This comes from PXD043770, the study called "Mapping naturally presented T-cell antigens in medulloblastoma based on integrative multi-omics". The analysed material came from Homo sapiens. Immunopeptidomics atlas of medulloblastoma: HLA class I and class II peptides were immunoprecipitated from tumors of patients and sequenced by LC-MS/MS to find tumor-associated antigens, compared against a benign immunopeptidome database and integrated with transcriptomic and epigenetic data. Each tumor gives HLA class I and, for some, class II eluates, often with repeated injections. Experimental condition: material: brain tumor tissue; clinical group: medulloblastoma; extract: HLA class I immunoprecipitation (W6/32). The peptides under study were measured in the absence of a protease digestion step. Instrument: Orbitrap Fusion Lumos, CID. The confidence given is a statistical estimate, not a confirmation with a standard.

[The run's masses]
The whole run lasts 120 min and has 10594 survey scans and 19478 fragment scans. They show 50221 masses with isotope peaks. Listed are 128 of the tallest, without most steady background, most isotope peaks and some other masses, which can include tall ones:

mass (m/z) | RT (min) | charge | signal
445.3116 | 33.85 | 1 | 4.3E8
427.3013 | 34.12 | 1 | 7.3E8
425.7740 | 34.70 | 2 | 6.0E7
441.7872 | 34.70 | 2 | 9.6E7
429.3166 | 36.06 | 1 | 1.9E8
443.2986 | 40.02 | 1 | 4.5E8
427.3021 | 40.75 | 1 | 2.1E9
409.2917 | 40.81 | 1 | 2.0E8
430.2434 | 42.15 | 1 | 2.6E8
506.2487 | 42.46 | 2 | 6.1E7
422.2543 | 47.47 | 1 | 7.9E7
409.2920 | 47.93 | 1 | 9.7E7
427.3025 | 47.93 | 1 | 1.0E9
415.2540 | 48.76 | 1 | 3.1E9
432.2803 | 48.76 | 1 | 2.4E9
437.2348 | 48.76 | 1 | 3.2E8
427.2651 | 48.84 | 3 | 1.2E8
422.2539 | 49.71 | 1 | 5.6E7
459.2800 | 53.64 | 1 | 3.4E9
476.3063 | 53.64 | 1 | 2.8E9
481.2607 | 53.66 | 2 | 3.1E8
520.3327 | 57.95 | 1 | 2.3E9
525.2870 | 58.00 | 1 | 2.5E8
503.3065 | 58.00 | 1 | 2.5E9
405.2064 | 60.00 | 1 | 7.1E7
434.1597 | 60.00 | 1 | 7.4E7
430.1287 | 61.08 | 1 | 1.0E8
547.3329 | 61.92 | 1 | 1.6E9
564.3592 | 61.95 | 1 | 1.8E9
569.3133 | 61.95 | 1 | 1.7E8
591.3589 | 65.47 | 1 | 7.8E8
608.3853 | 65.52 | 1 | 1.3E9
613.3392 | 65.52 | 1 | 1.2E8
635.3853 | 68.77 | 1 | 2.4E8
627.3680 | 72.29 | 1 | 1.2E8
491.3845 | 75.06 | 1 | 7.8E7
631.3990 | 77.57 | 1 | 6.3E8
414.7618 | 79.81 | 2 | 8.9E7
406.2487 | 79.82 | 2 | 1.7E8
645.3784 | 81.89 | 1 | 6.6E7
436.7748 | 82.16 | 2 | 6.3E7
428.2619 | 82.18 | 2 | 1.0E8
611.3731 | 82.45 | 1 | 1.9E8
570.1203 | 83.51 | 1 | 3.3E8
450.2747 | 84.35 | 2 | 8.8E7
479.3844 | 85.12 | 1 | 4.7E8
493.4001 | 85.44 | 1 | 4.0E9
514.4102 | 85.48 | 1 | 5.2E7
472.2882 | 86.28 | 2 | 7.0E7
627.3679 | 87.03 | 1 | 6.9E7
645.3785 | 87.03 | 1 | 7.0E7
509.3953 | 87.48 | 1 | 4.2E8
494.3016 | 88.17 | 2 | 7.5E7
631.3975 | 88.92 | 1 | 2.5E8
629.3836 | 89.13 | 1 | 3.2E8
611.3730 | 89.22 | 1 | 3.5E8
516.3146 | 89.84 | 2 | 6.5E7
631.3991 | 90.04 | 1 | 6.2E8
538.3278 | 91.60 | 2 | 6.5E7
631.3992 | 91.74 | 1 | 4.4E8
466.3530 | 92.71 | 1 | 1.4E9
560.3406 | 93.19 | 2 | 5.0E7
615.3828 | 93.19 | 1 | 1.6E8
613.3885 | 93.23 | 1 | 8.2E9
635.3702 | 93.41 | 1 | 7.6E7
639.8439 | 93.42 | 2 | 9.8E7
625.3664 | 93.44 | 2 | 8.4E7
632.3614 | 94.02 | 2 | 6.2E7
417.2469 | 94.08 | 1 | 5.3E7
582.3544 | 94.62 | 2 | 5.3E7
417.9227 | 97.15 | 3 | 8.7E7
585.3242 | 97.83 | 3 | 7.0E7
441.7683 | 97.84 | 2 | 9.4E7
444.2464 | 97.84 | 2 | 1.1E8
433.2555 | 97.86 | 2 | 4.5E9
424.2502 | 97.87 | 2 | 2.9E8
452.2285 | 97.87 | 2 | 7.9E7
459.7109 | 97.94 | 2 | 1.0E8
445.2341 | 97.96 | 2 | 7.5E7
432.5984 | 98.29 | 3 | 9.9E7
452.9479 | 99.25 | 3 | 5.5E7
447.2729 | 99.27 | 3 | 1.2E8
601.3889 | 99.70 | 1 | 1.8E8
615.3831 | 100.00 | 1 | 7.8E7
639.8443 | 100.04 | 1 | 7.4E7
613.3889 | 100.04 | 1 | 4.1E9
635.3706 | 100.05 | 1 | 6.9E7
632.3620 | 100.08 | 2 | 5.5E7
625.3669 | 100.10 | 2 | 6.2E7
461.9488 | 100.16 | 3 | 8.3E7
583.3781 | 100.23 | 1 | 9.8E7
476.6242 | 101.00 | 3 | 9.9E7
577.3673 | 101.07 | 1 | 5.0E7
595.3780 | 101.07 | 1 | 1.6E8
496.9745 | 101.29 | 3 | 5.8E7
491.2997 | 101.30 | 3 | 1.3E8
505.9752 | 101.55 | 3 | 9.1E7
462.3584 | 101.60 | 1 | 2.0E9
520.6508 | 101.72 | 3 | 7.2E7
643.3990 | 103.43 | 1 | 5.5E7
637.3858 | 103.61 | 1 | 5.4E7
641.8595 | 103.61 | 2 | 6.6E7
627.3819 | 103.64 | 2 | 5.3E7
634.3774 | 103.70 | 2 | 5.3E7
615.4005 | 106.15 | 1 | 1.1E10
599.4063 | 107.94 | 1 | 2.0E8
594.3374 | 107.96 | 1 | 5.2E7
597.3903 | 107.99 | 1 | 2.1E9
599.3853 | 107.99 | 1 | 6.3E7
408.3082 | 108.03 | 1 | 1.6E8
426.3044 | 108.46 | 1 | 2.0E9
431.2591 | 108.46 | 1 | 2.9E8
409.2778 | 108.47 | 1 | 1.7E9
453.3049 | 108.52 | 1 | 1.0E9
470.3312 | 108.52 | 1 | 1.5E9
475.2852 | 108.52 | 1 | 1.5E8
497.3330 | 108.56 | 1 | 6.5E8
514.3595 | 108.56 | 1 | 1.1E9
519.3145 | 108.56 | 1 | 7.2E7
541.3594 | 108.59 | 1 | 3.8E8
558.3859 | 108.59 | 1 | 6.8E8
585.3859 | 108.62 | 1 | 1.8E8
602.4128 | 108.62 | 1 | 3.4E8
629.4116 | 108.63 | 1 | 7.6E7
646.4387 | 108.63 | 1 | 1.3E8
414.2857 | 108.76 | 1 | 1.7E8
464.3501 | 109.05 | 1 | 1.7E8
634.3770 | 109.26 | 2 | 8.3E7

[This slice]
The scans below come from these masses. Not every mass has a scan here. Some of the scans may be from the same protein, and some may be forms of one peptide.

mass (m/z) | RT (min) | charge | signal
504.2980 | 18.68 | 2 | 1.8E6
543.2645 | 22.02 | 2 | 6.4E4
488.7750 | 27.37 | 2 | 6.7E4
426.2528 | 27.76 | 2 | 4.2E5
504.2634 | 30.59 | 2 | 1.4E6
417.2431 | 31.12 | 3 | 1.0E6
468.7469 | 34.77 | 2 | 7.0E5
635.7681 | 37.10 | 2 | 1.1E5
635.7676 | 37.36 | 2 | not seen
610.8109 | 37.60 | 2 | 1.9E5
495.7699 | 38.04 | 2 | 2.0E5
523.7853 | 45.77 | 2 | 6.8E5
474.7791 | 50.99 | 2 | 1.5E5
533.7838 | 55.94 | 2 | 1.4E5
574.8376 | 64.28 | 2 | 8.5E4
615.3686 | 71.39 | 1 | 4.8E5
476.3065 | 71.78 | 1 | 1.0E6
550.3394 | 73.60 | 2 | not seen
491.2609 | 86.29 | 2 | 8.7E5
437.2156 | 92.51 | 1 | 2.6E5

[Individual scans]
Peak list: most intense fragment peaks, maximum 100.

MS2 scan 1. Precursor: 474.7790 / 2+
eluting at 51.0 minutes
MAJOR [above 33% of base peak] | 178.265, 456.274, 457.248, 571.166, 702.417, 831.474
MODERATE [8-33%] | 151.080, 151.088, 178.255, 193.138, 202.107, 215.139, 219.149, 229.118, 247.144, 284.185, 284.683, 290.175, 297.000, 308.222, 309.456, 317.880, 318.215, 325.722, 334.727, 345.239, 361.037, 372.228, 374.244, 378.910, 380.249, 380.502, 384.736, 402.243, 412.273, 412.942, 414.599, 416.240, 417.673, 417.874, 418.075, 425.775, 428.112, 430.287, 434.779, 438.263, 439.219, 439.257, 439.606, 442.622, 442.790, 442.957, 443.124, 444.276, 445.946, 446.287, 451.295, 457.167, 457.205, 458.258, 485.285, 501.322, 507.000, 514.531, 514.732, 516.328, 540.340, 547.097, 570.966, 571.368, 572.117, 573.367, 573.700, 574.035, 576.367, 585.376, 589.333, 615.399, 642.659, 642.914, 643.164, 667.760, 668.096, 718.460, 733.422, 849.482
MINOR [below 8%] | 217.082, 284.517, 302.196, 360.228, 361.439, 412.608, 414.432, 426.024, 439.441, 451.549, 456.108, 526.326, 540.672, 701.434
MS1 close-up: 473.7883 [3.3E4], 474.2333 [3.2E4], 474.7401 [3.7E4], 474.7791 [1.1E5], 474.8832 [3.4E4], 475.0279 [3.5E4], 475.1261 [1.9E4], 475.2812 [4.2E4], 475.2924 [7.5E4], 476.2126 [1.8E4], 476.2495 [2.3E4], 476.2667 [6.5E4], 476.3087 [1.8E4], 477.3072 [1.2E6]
Shortlist:
1. VFLRVSEV (0.99)
From: Transcriptional regulator protein Pur-beta (PURB, Q96QR8)
Explained peaks: 589.333 (y5), 849.482 (y7), 247.144 (b2), 360.228 (b3), 516.328 (b4), 615.399 (b5), 831.474 (b7), 416.240 (b7^2), 229.118 (y2-H2O), 219.149 (a2)

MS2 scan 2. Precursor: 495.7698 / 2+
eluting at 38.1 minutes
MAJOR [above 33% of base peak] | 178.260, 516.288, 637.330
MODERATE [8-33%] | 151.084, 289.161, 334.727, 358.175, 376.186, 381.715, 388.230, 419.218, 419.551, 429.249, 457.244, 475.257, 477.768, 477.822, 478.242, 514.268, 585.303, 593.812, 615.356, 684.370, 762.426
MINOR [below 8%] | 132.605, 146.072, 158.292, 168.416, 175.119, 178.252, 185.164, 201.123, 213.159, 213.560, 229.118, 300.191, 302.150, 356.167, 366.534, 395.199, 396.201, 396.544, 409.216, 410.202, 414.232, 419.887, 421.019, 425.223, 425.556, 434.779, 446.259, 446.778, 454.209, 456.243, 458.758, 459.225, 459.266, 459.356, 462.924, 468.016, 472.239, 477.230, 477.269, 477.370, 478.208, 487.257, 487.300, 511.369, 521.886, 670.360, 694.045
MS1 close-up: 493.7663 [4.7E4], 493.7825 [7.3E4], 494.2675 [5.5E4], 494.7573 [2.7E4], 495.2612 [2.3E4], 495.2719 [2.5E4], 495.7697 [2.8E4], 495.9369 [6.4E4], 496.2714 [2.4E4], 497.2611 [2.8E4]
Shortlist:
1. EVFVGAVNR (0.99)
From: Plexin-A3 (PLXNA3, P51805)
Explained peaks: 175.119 (y1), 289.161 (y2), 388.230 (y3), 459.266 (y4), 516.288 (y5), 615.356 (y6), 762.426 (y7), 381.715 (y7^2), 229.118 (b2), 376.186 (b3), 475.257 (b4), 358.175 (b3-H2O), 457.244 (b4-H2O), 514.268 (b5-H2O), 585.303 (b6-H2O), 684.370 (b7-H2O), 201.123 (a2), 487.257 (p-NH3^2)

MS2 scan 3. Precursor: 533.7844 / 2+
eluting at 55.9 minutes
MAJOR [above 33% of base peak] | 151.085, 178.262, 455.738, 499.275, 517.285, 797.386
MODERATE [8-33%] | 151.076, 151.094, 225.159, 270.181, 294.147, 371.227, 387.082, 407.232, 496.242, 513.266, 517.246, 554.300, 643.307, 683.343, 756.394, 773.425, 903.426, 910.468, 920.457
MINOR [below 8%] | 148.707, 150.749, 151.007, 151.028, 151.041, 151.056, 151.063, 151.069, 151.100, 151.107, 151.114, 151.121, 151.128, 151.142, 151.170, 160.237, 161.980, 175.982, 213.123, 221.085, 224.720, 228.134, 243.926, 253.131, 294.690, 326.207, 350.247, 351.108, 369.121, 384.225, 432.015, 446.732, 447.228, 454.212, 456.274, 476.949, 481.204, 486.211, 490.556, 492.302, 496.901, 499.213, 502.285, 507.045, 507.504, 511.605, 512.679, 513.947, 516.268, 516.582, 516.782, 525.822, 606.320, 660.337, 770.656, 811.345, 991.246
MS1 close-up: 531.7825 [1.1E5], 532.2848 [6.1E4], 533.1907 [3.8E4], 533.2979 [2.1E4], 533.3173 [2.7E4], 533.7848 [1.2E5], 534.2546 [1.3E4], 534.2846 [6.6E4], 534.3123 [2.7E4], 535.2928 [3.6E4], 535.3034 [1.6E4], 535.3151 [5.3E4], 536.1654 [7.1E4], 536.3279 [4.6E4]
Shortlist:
1. GVLNEFIM[Oxidation]K (0.99)
From: Protein DOP1A (DOP1A, Q5JWR5)
Explained peaks: 294.147 (y2), 407.232 (y3), 554.300 (y4), 683.343 (y5), 797.386 (y6), 910.468 (y7), 455.738 (y7^2), 270.181 (b3), 384.225 (b4), 513.266 (b5), 660.337 (b6), 773.425 (b7), 920.457 (b8), 446.732 (y7-H2O^2), 447.228 (y7-NH3^2), 496.242 (b5-NH3), 643.307 (b6-NH3), 756.394 (b7-NH3), 903.426 (b8-NH3), 228.134 (int. LN)

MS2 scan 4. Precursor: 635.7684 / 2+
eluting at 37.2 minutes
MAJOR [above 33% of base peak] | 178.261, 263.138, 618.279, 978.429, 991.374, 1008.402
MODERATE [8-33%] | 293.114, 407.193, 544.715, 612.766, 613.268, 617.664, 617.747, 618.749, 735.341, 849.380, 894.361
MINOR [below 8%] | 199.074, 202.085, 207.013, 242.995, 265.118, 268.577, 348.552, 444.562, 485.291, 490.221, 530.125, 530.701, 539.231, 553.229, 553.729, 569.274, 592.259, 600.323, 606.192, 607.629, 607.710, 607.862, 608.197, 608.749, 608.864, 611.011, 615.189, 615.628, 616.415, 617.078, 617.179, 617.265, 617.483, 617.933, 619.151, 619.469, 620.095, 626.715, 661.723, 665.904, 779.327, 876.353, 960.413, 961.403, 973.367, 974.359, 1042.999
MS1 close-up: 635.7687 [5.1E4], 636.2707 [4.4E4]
Shortlist:
1. YEENSRDNPF (0.99)
From: Secretogranin-2 (SCG2, P13521)
Explained peaks: 263.138 (y2), 735.341 (y6), 849.380 (y7), 978.429 (y8), 293.114 (b2), 779.327 (b6), 894.361 (b7), 1008.402 (b8), 553.229 (b9^2), 960.413 (y8-H2O), 961.403 (y8-NH3), 876.353 (b7-H2O), 991.374 (b8-NH3), 544.715 (b9-NH3^2), 265.118 (a2), 553.729 (b9^2 isotope)

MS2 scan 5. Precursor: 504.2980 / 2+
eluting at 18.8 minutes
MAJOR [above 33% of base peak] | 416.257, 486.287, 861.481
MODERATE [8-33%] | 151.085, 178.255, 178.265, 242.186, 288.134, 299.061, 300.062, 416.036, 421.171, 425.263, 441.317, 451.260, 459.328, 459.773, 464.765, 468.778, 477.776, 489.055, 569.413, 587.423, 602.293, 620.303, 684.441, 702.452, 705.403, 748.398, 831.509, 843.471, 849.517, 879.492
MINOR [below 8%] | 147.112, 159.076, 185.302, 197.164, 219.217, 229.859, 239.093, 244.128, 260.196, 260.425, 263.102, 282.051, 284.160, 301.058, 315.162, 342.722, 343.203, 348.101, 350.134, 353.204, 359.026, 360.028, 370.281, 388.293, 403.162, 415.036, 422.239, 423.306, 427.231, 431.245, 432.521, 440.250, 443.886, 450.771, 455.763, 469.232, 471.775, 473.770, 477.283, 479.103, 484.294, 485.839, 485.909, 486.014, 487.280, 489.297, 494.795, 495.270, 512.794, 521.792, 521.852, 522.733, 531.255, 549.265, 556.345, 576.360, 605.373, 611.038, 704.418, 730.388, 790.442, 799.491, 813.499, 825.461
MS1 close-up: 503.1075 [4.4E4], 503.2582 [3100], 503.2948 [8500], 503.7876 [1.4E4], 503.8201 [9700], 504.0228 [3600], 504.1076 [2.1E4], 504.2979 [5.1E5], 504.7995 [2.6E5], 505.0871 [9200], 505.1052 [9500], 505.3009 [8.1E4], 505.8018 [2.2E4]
Shortlist:
1. ASFDKAKLK (0.99)
From: Thymosin beta-10 (TMSB10, P63313)
Explained peaks: 147.112 (y1), 260.196 (y2), 388.293 (y3), 459.328 (y4), 587.423 (y5), 702.452 (y6), 849.517 (y7), 425.263 (y7^2), 468.778 (y8^2), 159.076 (b2), 421.171 (b4), 549.265 (b5), 620.303 (b6), 748.398 (b7), 861.481 (b8), 431.245 (b8^2), 242.186 (y2-H2O), 370.281 (y3-H2O), 441.317 (y4-H2O), 684.441 (y6-H2O), 342.722 (y6-H2O^2), 831.509 (y7-H2O), 416.257 (y7-H2O^2), 459.773 (y8-H2O^2), 288.134 (b3-H2O), 403.162 (b4-H2O), 531.255 (b5-H2O), 602.293 (b6-H2O), 730.388 (b7-H2O), 843.471 (b8-H2O), 422.239 (b8-H2O^2), 244.128 (int. DK), 263.102 (int. FD), 350.134 (int. SFD)

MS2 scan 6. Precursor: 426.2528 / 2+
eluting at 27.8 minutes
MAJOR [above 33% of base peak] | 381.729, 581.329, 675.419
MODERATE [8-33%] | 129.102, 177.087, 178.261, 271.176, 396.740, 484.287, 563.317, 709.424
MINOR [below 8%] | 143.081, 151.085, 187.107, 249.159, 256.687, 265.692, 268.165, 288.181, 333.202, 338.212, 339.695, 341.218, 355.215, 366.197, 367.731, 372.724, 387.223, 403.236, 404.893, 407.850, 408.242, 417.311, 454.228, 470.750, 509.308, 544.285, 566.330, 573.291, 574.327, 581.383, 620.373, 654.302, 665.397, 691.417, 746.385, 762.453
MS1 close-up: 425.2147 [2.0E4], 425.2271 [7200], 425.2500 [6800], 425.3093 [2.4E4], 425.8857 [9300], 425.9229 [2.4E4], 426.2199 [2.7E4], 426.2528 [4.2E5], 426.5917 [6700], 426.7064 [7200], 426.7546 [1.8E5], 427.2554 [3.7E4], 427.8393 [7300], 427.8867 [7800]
Shortlist:
1. AAKPPPLSA (0.99)
From: Interferon regulatory factor 2-binding protein 2 (IRF2BP2, Q7Z5L9)
Explained peaks: 177.087 (y2), 387.223 (y4), 581.329 (y6), 709.424 (y7), 355.215 (y7^2), 143.081 (b2), 271.176 (b3), 675.419 (b7), 338.212 (b7^2), 762.453 (b8), 381.729 (b8^2), 563.317 (y6-H2O), 691.417 (y7-H2O), 372.724 (b8-H2O^2)

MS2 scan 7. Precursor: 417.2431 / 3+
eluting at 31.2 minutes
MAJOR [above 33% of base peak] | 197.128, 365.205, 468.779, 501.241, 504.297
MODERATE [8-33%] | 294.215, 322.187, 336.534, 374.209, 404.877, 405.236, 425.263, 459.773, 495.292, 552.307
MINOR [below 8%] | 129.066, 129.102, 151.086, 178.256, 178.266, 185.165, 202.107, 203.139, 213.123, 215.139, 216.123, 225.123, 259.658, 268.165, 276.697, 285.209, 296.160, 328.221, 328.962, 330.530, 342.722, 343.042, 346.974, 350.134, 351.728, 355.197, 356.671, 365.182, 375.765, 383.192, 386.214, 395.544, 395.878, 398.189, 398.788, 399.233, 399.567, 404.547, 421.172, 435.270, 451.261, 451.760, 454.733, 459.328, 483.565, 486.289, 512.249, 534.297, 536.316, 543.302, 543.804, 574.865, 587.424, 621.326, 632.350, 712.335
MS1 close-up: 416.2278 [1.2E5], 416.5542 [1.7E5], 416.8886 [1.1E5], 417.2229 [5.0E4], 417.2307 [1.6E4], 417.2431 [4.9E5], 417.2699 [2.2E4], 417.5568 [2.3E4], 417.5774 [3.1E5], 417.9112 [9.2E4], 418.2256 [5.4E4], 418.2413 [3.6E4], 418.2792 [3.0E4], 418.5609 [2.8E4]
Against scan 5, the neutral mass is about 242.13 Da heavier. The peaks in common include that scan's y4, y5, y7^2 and y8^2. Moved by the same mass, divided by the ion's charge: scan 5's b8^2 to 552.307 (b10^2 here).
Shortlist:
1. EIASFDKAKLK (0.99)
From: Thymosin beta-10 (TMSB10, P63313)
Explained peaks: 459.328 (y4), 587.424 (y5), 294.215 (y5^2), 351.728 (y6^2), 425.263 (y7^2), 468.779 (y8^2), 504.297 (y9^2), 336.534 (y9^3), 552.307 (b10^2), 129.102 (y1-H2O), 342.722 (y6-H2O^2), 459.773 (y8-H2O^2), 495.292 (y9-H2O^2), 225.123 (b2-H2O), 296.160 (b3-H2O), 383.192 (b4-H2O), 543.302 (b10-H2O^2), 215.139 (a2), 350.134 (int. SFD), 421.172 (int. ASFD), 543.804 (b10-H2O^2 isotope)

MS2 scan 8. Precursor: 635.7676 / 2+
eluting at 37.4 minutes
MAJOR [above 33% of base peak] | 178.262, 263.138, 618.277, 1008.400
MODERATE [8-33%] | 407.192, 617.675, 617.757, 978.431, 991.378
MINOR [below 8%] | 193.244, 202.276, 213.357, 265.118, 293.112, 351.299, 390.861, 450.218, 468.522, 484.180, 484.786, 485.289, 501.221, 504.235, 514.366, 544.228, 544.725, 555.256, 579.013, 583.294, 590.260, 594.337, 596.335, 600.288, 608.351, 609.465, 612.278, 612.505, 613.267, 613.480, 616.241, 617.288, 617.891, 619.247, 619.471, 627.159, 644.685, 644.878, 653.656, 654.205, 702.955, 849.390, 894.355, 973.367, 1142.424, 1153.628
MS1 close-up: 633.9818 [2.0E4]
The same precursor as scan 4 and at about the same time. Shared peaks include that scan's b2, b7, b8, y2, y7 and y8.
Shortlist:
1. YEENSRDNPF (0.90)
From: Secretogranin-2 (SCG2, P13521)
Explained peaks: 263.138 (y2), 849.390 (y7), 978.431 (y8), 293.112 (b2), 894.355 (b7), 1008.400 (b8), 991.378 (b8-NH3), 544.228 (b9-H2O^2), 544.725 (b9-NH3^2), 265.118 (a2)

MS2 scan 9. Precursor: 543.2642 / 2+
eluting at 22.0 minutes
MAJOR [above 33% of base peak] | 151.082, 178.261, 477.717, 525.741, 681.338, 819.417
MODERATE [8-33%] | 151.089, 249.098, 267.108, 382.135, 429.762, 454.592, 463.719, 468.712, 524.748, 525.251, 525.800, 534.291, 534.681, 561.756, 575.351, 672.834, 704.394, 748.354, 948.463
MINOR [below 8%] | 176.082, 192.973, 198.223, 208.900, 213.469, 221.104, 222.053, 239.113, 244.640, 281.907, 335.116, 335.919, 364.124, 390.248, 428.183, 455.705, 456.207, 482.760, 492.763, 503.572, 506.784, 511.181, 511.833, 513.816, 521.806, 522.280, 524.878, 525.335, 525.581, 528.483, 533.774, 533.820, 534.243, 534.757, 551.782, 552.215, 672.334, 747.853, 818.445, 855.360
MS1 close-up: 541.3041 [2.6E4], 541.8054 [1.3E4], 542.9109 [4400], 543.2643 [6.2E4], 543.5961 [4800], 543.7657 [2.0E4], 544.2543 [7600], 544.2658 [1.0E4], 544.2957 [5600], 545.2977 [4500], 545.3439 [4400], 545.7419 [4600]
Shortlist:
1. HEDESRTVL (0.99)
From: Megakaryocyte and platelet inhibitory receptor G6b (MPIG6B, O95866)
Explained peaks: 575.351 (y5), 704.394 (y6), 819.417 (y7), 948.463 (y8), 267.108 (b2), 382.135 (b3), 511.181 (b4), 855.360 (b7), 428.183 (b7^2), 477.717 (b8^2), 249.098 (b2-H2O), 364.124 (b3-H2O), 468.712 (b8-H2O^2), 239.113 (a2), 534.757 (p-NH3^2)

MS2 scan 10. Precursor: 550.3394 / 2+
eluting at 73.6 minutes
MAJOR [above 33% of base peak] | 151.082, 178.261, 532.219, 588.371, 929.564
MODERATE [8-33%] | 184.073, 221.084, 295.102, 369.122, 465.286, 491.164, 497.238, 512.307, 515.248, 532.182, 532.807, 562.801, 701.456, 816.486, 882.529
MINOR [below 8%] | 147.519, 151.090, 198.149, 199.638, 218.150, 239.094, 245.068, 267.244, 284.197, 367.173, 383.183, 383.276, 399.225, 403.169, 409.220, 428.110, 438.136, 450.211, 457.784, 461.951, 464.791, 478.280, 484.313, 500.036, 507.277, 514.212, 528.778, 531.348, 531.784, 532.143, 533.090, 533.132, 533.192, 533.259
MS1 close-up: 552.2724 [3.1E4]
Shortlist:
1. AVLDLGSLLAK (0.99)
From: Protein FAM149A (FAM149A, A5PLN7)
Explained peaks: 218.150 (y2), 531.348 (y5), 588.371 (y6), 701.456 (y7), 816.486 (y8), 929.564 (y9), 465.286 (y9^2), 284.197 (b3), 399.225 (b4), 512.307 (b5), 882.529 (b9), 484.313 (a5)

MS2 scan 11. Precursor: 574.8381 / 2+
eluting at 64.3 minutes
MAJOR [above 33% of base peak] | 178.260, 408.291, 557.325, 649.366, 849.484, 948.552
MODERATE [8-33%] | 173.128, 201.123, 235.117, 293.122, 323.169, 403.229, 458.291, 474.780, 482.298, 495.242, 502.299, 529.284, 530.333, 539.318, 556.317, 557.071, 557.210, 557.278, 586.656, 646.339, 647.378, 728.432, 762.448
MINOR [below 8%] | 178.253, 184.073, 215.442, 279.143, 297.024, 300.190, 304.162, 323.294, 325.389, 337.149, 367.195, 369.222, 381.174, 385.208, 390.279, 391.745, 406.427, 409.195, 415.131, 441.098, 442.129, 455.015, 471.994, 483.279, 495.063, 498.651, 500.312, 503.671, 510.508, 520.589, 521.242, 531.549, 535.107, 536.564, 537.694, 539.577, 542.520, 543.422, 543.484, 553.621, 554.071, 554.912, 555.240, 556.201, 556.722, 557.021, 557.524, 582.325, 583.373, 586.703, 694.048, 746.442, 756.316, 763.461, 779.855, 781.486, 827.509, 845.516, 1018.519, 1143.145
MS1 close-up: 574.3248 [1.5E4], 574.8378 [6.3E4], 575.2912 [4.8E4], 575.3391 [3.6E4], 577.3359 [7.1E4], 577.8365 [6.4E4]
Shortlist:
1. TVVSLFVVER (0.99)
From: Solute carrier family 2, facilitated glucose transporter member 1 (SLC2A1, P11166)
Explained peaks: 304.162 (y2), 403.229 (y3), 502.299 (y4), 649.366 (y5), 762.448 (y6), 849.484 (y7), 948.552 (y8), 474.780 (y8^2), 201.123 (b2), 300.190 (b3), 500.312 (b5), 647.378 (b6), 746.442 (b7), 845.516 (b8), 482.298 (b5-H2O), 728.432 (b7-H2O), 827.509 (b8-H2O), 173.128 (a2)

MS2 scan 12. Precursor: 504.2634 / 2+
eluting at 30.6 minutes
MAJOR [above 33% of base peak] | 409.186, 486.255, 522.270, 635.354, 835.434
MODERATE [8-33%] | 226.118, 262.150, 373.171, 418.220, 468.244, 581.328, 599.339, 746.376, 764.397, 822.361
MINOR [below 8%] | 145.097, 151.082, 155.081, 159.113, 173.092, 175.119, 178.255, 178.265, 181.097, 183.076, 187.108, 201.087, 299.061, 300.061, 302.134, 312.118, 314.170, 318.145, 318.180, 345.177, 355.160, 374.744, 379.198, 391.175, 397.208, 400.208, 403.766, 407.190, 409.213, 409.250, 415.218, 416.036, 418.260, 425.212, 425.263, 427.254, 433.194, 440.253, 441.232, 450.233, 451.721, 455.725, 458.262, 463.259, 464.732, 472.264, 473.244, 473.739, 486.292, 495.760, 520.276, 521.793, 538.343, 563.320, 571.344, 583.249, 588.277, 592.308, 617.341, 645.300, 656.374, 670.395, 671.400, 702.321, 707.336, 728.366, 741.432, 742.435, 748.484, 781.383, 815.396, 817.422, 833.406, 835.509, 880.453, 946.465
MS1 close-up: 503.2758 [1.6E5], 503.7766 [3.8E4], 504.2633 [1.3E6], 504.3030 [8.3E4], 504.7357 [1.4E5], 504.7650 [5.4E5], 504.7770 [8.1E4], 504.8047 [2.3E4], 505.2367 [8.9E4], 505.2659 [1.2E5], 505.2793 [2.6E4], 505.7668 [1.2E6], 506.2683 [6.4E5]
Shortlist:
1. ATAELIM[Oxidation]SR (0.99)
From: BOS complex subunit TMEM147 (TMEM147, Q9BVK8)
Explained peaks: 175.119 (y1), 262.150 (y2), 409.186 (y3), 522.270 (y4), 635.354 (y5), 318.180 (y5^2), 764.397 (y6), 835.434 (y7), 418.220 (y7^2), 173.092 (b2), 373.171 (b4), 486.255 (b5), 599.339 (b6), 746.376 (b7), 833.406 (b8), 391.175 (y3-H2O), 617.341 (y5-H2O), 817.422 (y7-H2O), 409.213 (y7-H2O^2), 155.081 (b2-H2O), 226.118 (b3-H2O), 355.160 (b4-H2O), 468.244 (b5-H2O), 581.328 (b6-H2O), 728.366 (b7-H2O), 815.396 (b8-H2O), 145.097 (a2), 345.177 (a4), 458.262 (a5), 571.344 (a6), 472.264 (p-CH4SO^2), 183.076 (int. AE-H2O), 201.087 (int. AE), 302.134 (int. TAE), 314.170 (int. AEL), 415.218 (int. TAEL), 427.254 (int. AELI)
Looks chimeric with: AAYGGYPTAH (2+, m/z 504.23): 425.212 (y4), 583.249 (b6), 588.277 (y5), 645.300 (y6), 702.321 (y7)

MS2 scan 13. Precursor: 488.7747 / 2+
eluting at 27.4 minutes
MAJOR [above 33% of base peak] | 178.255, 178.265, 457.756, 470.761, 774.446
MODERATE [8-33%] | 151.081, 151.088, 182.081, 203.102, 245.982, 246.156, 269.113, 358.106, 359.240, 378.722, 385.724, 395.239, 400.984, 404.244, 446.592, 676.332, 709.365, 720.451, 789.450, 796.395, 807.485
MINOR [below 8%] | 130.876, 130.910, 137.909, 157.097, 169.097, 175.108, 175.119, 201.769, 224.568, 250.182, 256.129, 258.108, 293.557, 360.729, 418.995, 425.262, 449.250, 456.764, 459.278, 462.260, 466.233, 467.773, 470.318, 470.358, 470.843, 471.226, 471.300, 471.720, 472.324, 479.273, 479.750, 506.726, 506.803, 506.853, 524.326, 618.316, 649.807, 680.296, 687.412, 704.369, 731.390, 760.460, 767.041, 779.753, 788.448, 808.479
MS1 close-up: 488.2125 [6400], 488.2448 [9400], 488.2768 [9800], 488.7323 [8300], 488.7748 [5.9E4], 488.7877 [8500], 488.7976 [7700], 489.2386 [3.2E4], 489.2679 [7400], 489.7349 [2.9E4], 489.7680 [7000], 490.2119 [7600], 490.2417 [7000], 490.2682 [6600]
Shortlist:
1. TTSSQILAR (0.99)
From: Hairy/enhancer-of-split related with YRPW motif protein 1 (HEY1, Q9Y5J3)
Explained peaks: 175.119 (y1), 246.156 (y2), 359.240 (y3), 472.324 (y4), 687.412 (y6), 774.446 (y7), 203.102 (b2), 731.390 (b7), 378.722 (y7-H2O^2), 175.108 (a2)
Looks chimeric with: PASPVVHIR (2+, m/z 488.29): 169.097 (b2), 256.129 (b3), 425.262 (y3), 720.451 (y6), 807.485 (y7)

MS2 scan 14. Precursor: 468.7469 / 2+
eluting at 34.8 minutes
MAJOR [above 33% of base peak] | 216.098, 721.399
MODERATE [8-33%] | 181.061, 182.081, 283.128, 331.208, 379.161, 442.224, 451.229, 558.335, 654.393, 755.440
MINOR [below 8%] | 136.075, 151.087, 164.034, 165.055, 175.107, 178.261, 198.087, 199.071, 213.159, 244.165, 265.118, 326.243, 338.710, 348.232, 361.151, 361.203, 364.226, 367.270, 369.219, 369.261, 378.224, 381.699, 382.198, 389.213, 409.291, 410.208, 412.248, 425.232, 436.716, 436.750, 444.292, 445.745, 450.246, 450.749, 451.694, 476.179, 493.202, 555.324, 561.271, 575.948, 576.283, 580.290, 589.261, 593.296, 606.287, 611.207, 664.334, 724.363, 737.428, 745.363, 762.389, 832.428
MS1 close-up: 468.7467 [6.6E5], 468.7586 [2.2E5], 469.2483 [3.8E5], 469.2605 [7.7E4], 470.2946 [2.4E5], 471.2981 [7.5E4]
Shortlist:
1. SQYNIRGV (0.99)
From: NEDD8-activating enzyme E1 catalytic subunit (UBA3, Q8TBC4)
Explained peaks: 175.107 (y2), 331.208 (y3), 444.292 (y4), 558.335 (y5), 721.399 (y6), 361.203 (y6^2), 425.232 (y7^2), 216.098 (b2), 379.161 (b3), 493.202 (b4), 606.287 (b5), 762.389 (b6), 381.699 (b6^2), 410.208 (b7^2), 832.428 (y7-NH3), 198.087 (b2-H2O), 199.071 (b2-NH3), 361.151 (b3-H2O), 476.179 (b4-NH3), 589.261 (b5-NH3), 745.363 (b6-NH3), 136.075 (immonium Y)

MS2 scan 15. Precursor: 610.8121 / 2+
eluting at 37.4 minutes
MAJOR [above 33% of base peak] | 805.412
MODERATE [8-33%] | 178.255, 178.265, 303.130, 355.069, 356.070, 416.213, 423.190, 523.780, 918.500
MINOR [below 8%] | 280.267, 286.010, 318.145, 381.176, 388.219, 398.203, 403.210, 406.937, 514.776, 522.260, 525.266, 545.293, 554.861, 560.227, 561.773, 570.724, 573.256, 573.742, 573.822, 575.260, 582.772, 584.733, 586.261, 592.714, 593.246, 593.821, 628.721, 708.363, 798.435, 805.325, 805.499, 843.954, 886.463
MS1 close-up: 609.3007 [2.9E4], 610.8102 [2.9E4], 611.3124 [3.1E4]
Shortlist:
1. SSQLPVSVM[Oxidation]EK (0.99)
From: Solute carrier organic anion transporter family member 1C1 (SLCO1C1, Q9NYB5)
Explained peaks: 423.190 (y3), 522.260 (y4), 708.363 (y6), 805.412 (y7), 403.210 (y7^2), 918.500 (y8), 523.780 (y9^2), 303.130 (b3), 416.213 (b4), 798.435 (b8), 545.293 (y5-CH4SO), 514.776 (y9-H2O^2), 398.203 (b4-H2O), 388.219 (a4)

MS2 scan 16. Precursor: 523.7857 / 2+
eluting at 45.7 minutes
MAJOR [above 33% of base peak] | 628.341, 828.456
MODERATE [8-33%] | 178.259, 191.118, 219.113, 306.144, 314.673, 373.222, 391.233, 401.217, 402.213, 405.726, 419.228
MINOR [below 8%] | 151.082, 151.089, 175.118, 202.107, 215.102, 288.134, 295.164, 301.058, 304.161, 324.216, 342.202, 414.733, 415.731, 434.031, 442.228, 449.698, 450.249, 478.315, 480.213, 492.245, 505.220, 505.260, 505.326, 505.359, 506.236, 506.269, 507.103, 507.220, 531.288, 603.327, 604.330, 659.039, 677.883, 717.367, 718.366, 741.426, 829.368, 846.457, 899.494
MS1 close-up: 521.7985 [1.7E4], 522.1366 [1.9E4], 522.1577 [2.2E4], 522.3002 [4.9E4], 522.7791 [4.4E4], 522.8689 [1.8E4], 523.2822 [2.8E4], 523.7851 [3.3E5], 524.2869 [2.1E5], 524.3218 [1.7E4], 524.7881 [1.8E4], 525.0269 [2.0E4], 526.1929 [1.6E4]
Shortlist:
1. FASLPQVER (0.99)
From: WD repeat-containing protein 1 (WDR1, O75083)
Explained peaks: 175.118 (y1), 304.161 (y2), 531.288 (y4), 628.341 (y5), 314.673 (y5^2), 741.426 (y6), 828.456 (y7), 414.733 (y7^2), 899.494 (y8), 450.249 (y8^2), 219.113 (b2), 306.144 (b3), 419.228 (b4), 405.726 (y7-H2O^2), 288.134 (b3-H2O), 401.217 (b4-H2O), 191.118 (a2), 391.233 (a4)

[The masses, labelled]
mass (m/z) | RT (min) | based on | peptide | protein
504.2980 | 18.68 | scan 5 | ASFDKAKLK | TMSB10
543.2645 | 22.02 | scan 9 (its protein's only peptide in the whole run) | HEDESRTVL | MPIG6B (rests on one peptide)
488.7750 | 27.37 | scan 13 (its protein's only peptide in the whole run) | TTSSQILAR | HEY1 (rests on one peptide)
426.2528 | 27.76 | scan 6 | AAKPPPLSA | IRF2BP2
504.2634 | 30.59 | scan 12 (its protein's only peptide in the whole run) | ATAELIM[Oxidation]SR | TMEM147 (rests on one peptide)
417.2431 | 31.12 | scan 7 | EIASFDKAKLK | TMSB10
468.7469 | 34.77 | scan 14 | SQYNIRGV | UBA3
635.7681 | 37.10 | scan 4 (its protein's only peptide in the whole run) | YEENSRDNPF | SCG2 (rests on one peptide)
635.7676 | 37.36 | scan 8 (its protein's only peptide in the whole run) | YEENSRDNPF | SCG2 (rests on one peptide)
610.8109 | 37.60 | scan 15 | SSQLPVSVM[Oxidation]EK | SLCO1C1
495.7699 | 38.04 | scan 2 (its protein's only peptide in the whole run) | EVFVGAVNR | PLXNA3 (rests on one peptide)
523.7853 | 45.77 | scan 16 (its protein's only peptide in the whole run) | FASLPQVER | WDR1 (rests on one peptide)
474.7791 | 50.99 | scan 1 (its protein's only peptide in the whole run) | VFLRVSEV | PURB (rests on one peptide)
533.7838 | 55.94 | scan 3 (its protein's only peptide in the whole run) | GVLNEFIM[Oxidation]K | DOP1A (rests on one peptide)
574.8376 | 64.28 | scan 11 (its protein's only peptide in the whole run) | TVVSLFVVER | SLC2A1 (rests on one peptide)
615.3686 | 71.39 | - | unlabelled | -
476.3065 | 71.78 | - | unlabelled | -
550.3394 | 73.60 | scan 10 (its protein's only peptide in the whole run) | AVLDLGSLLAK | FAM149A (rests on one peptide)
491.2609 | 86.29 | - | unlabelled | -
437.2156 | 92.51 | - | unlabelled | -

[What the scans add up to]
- Scans 5 and 7: 2 peptides of Thymosin beta-10 (TMSB10, P63313). These scans cover residues 9-19 of its 44 residues.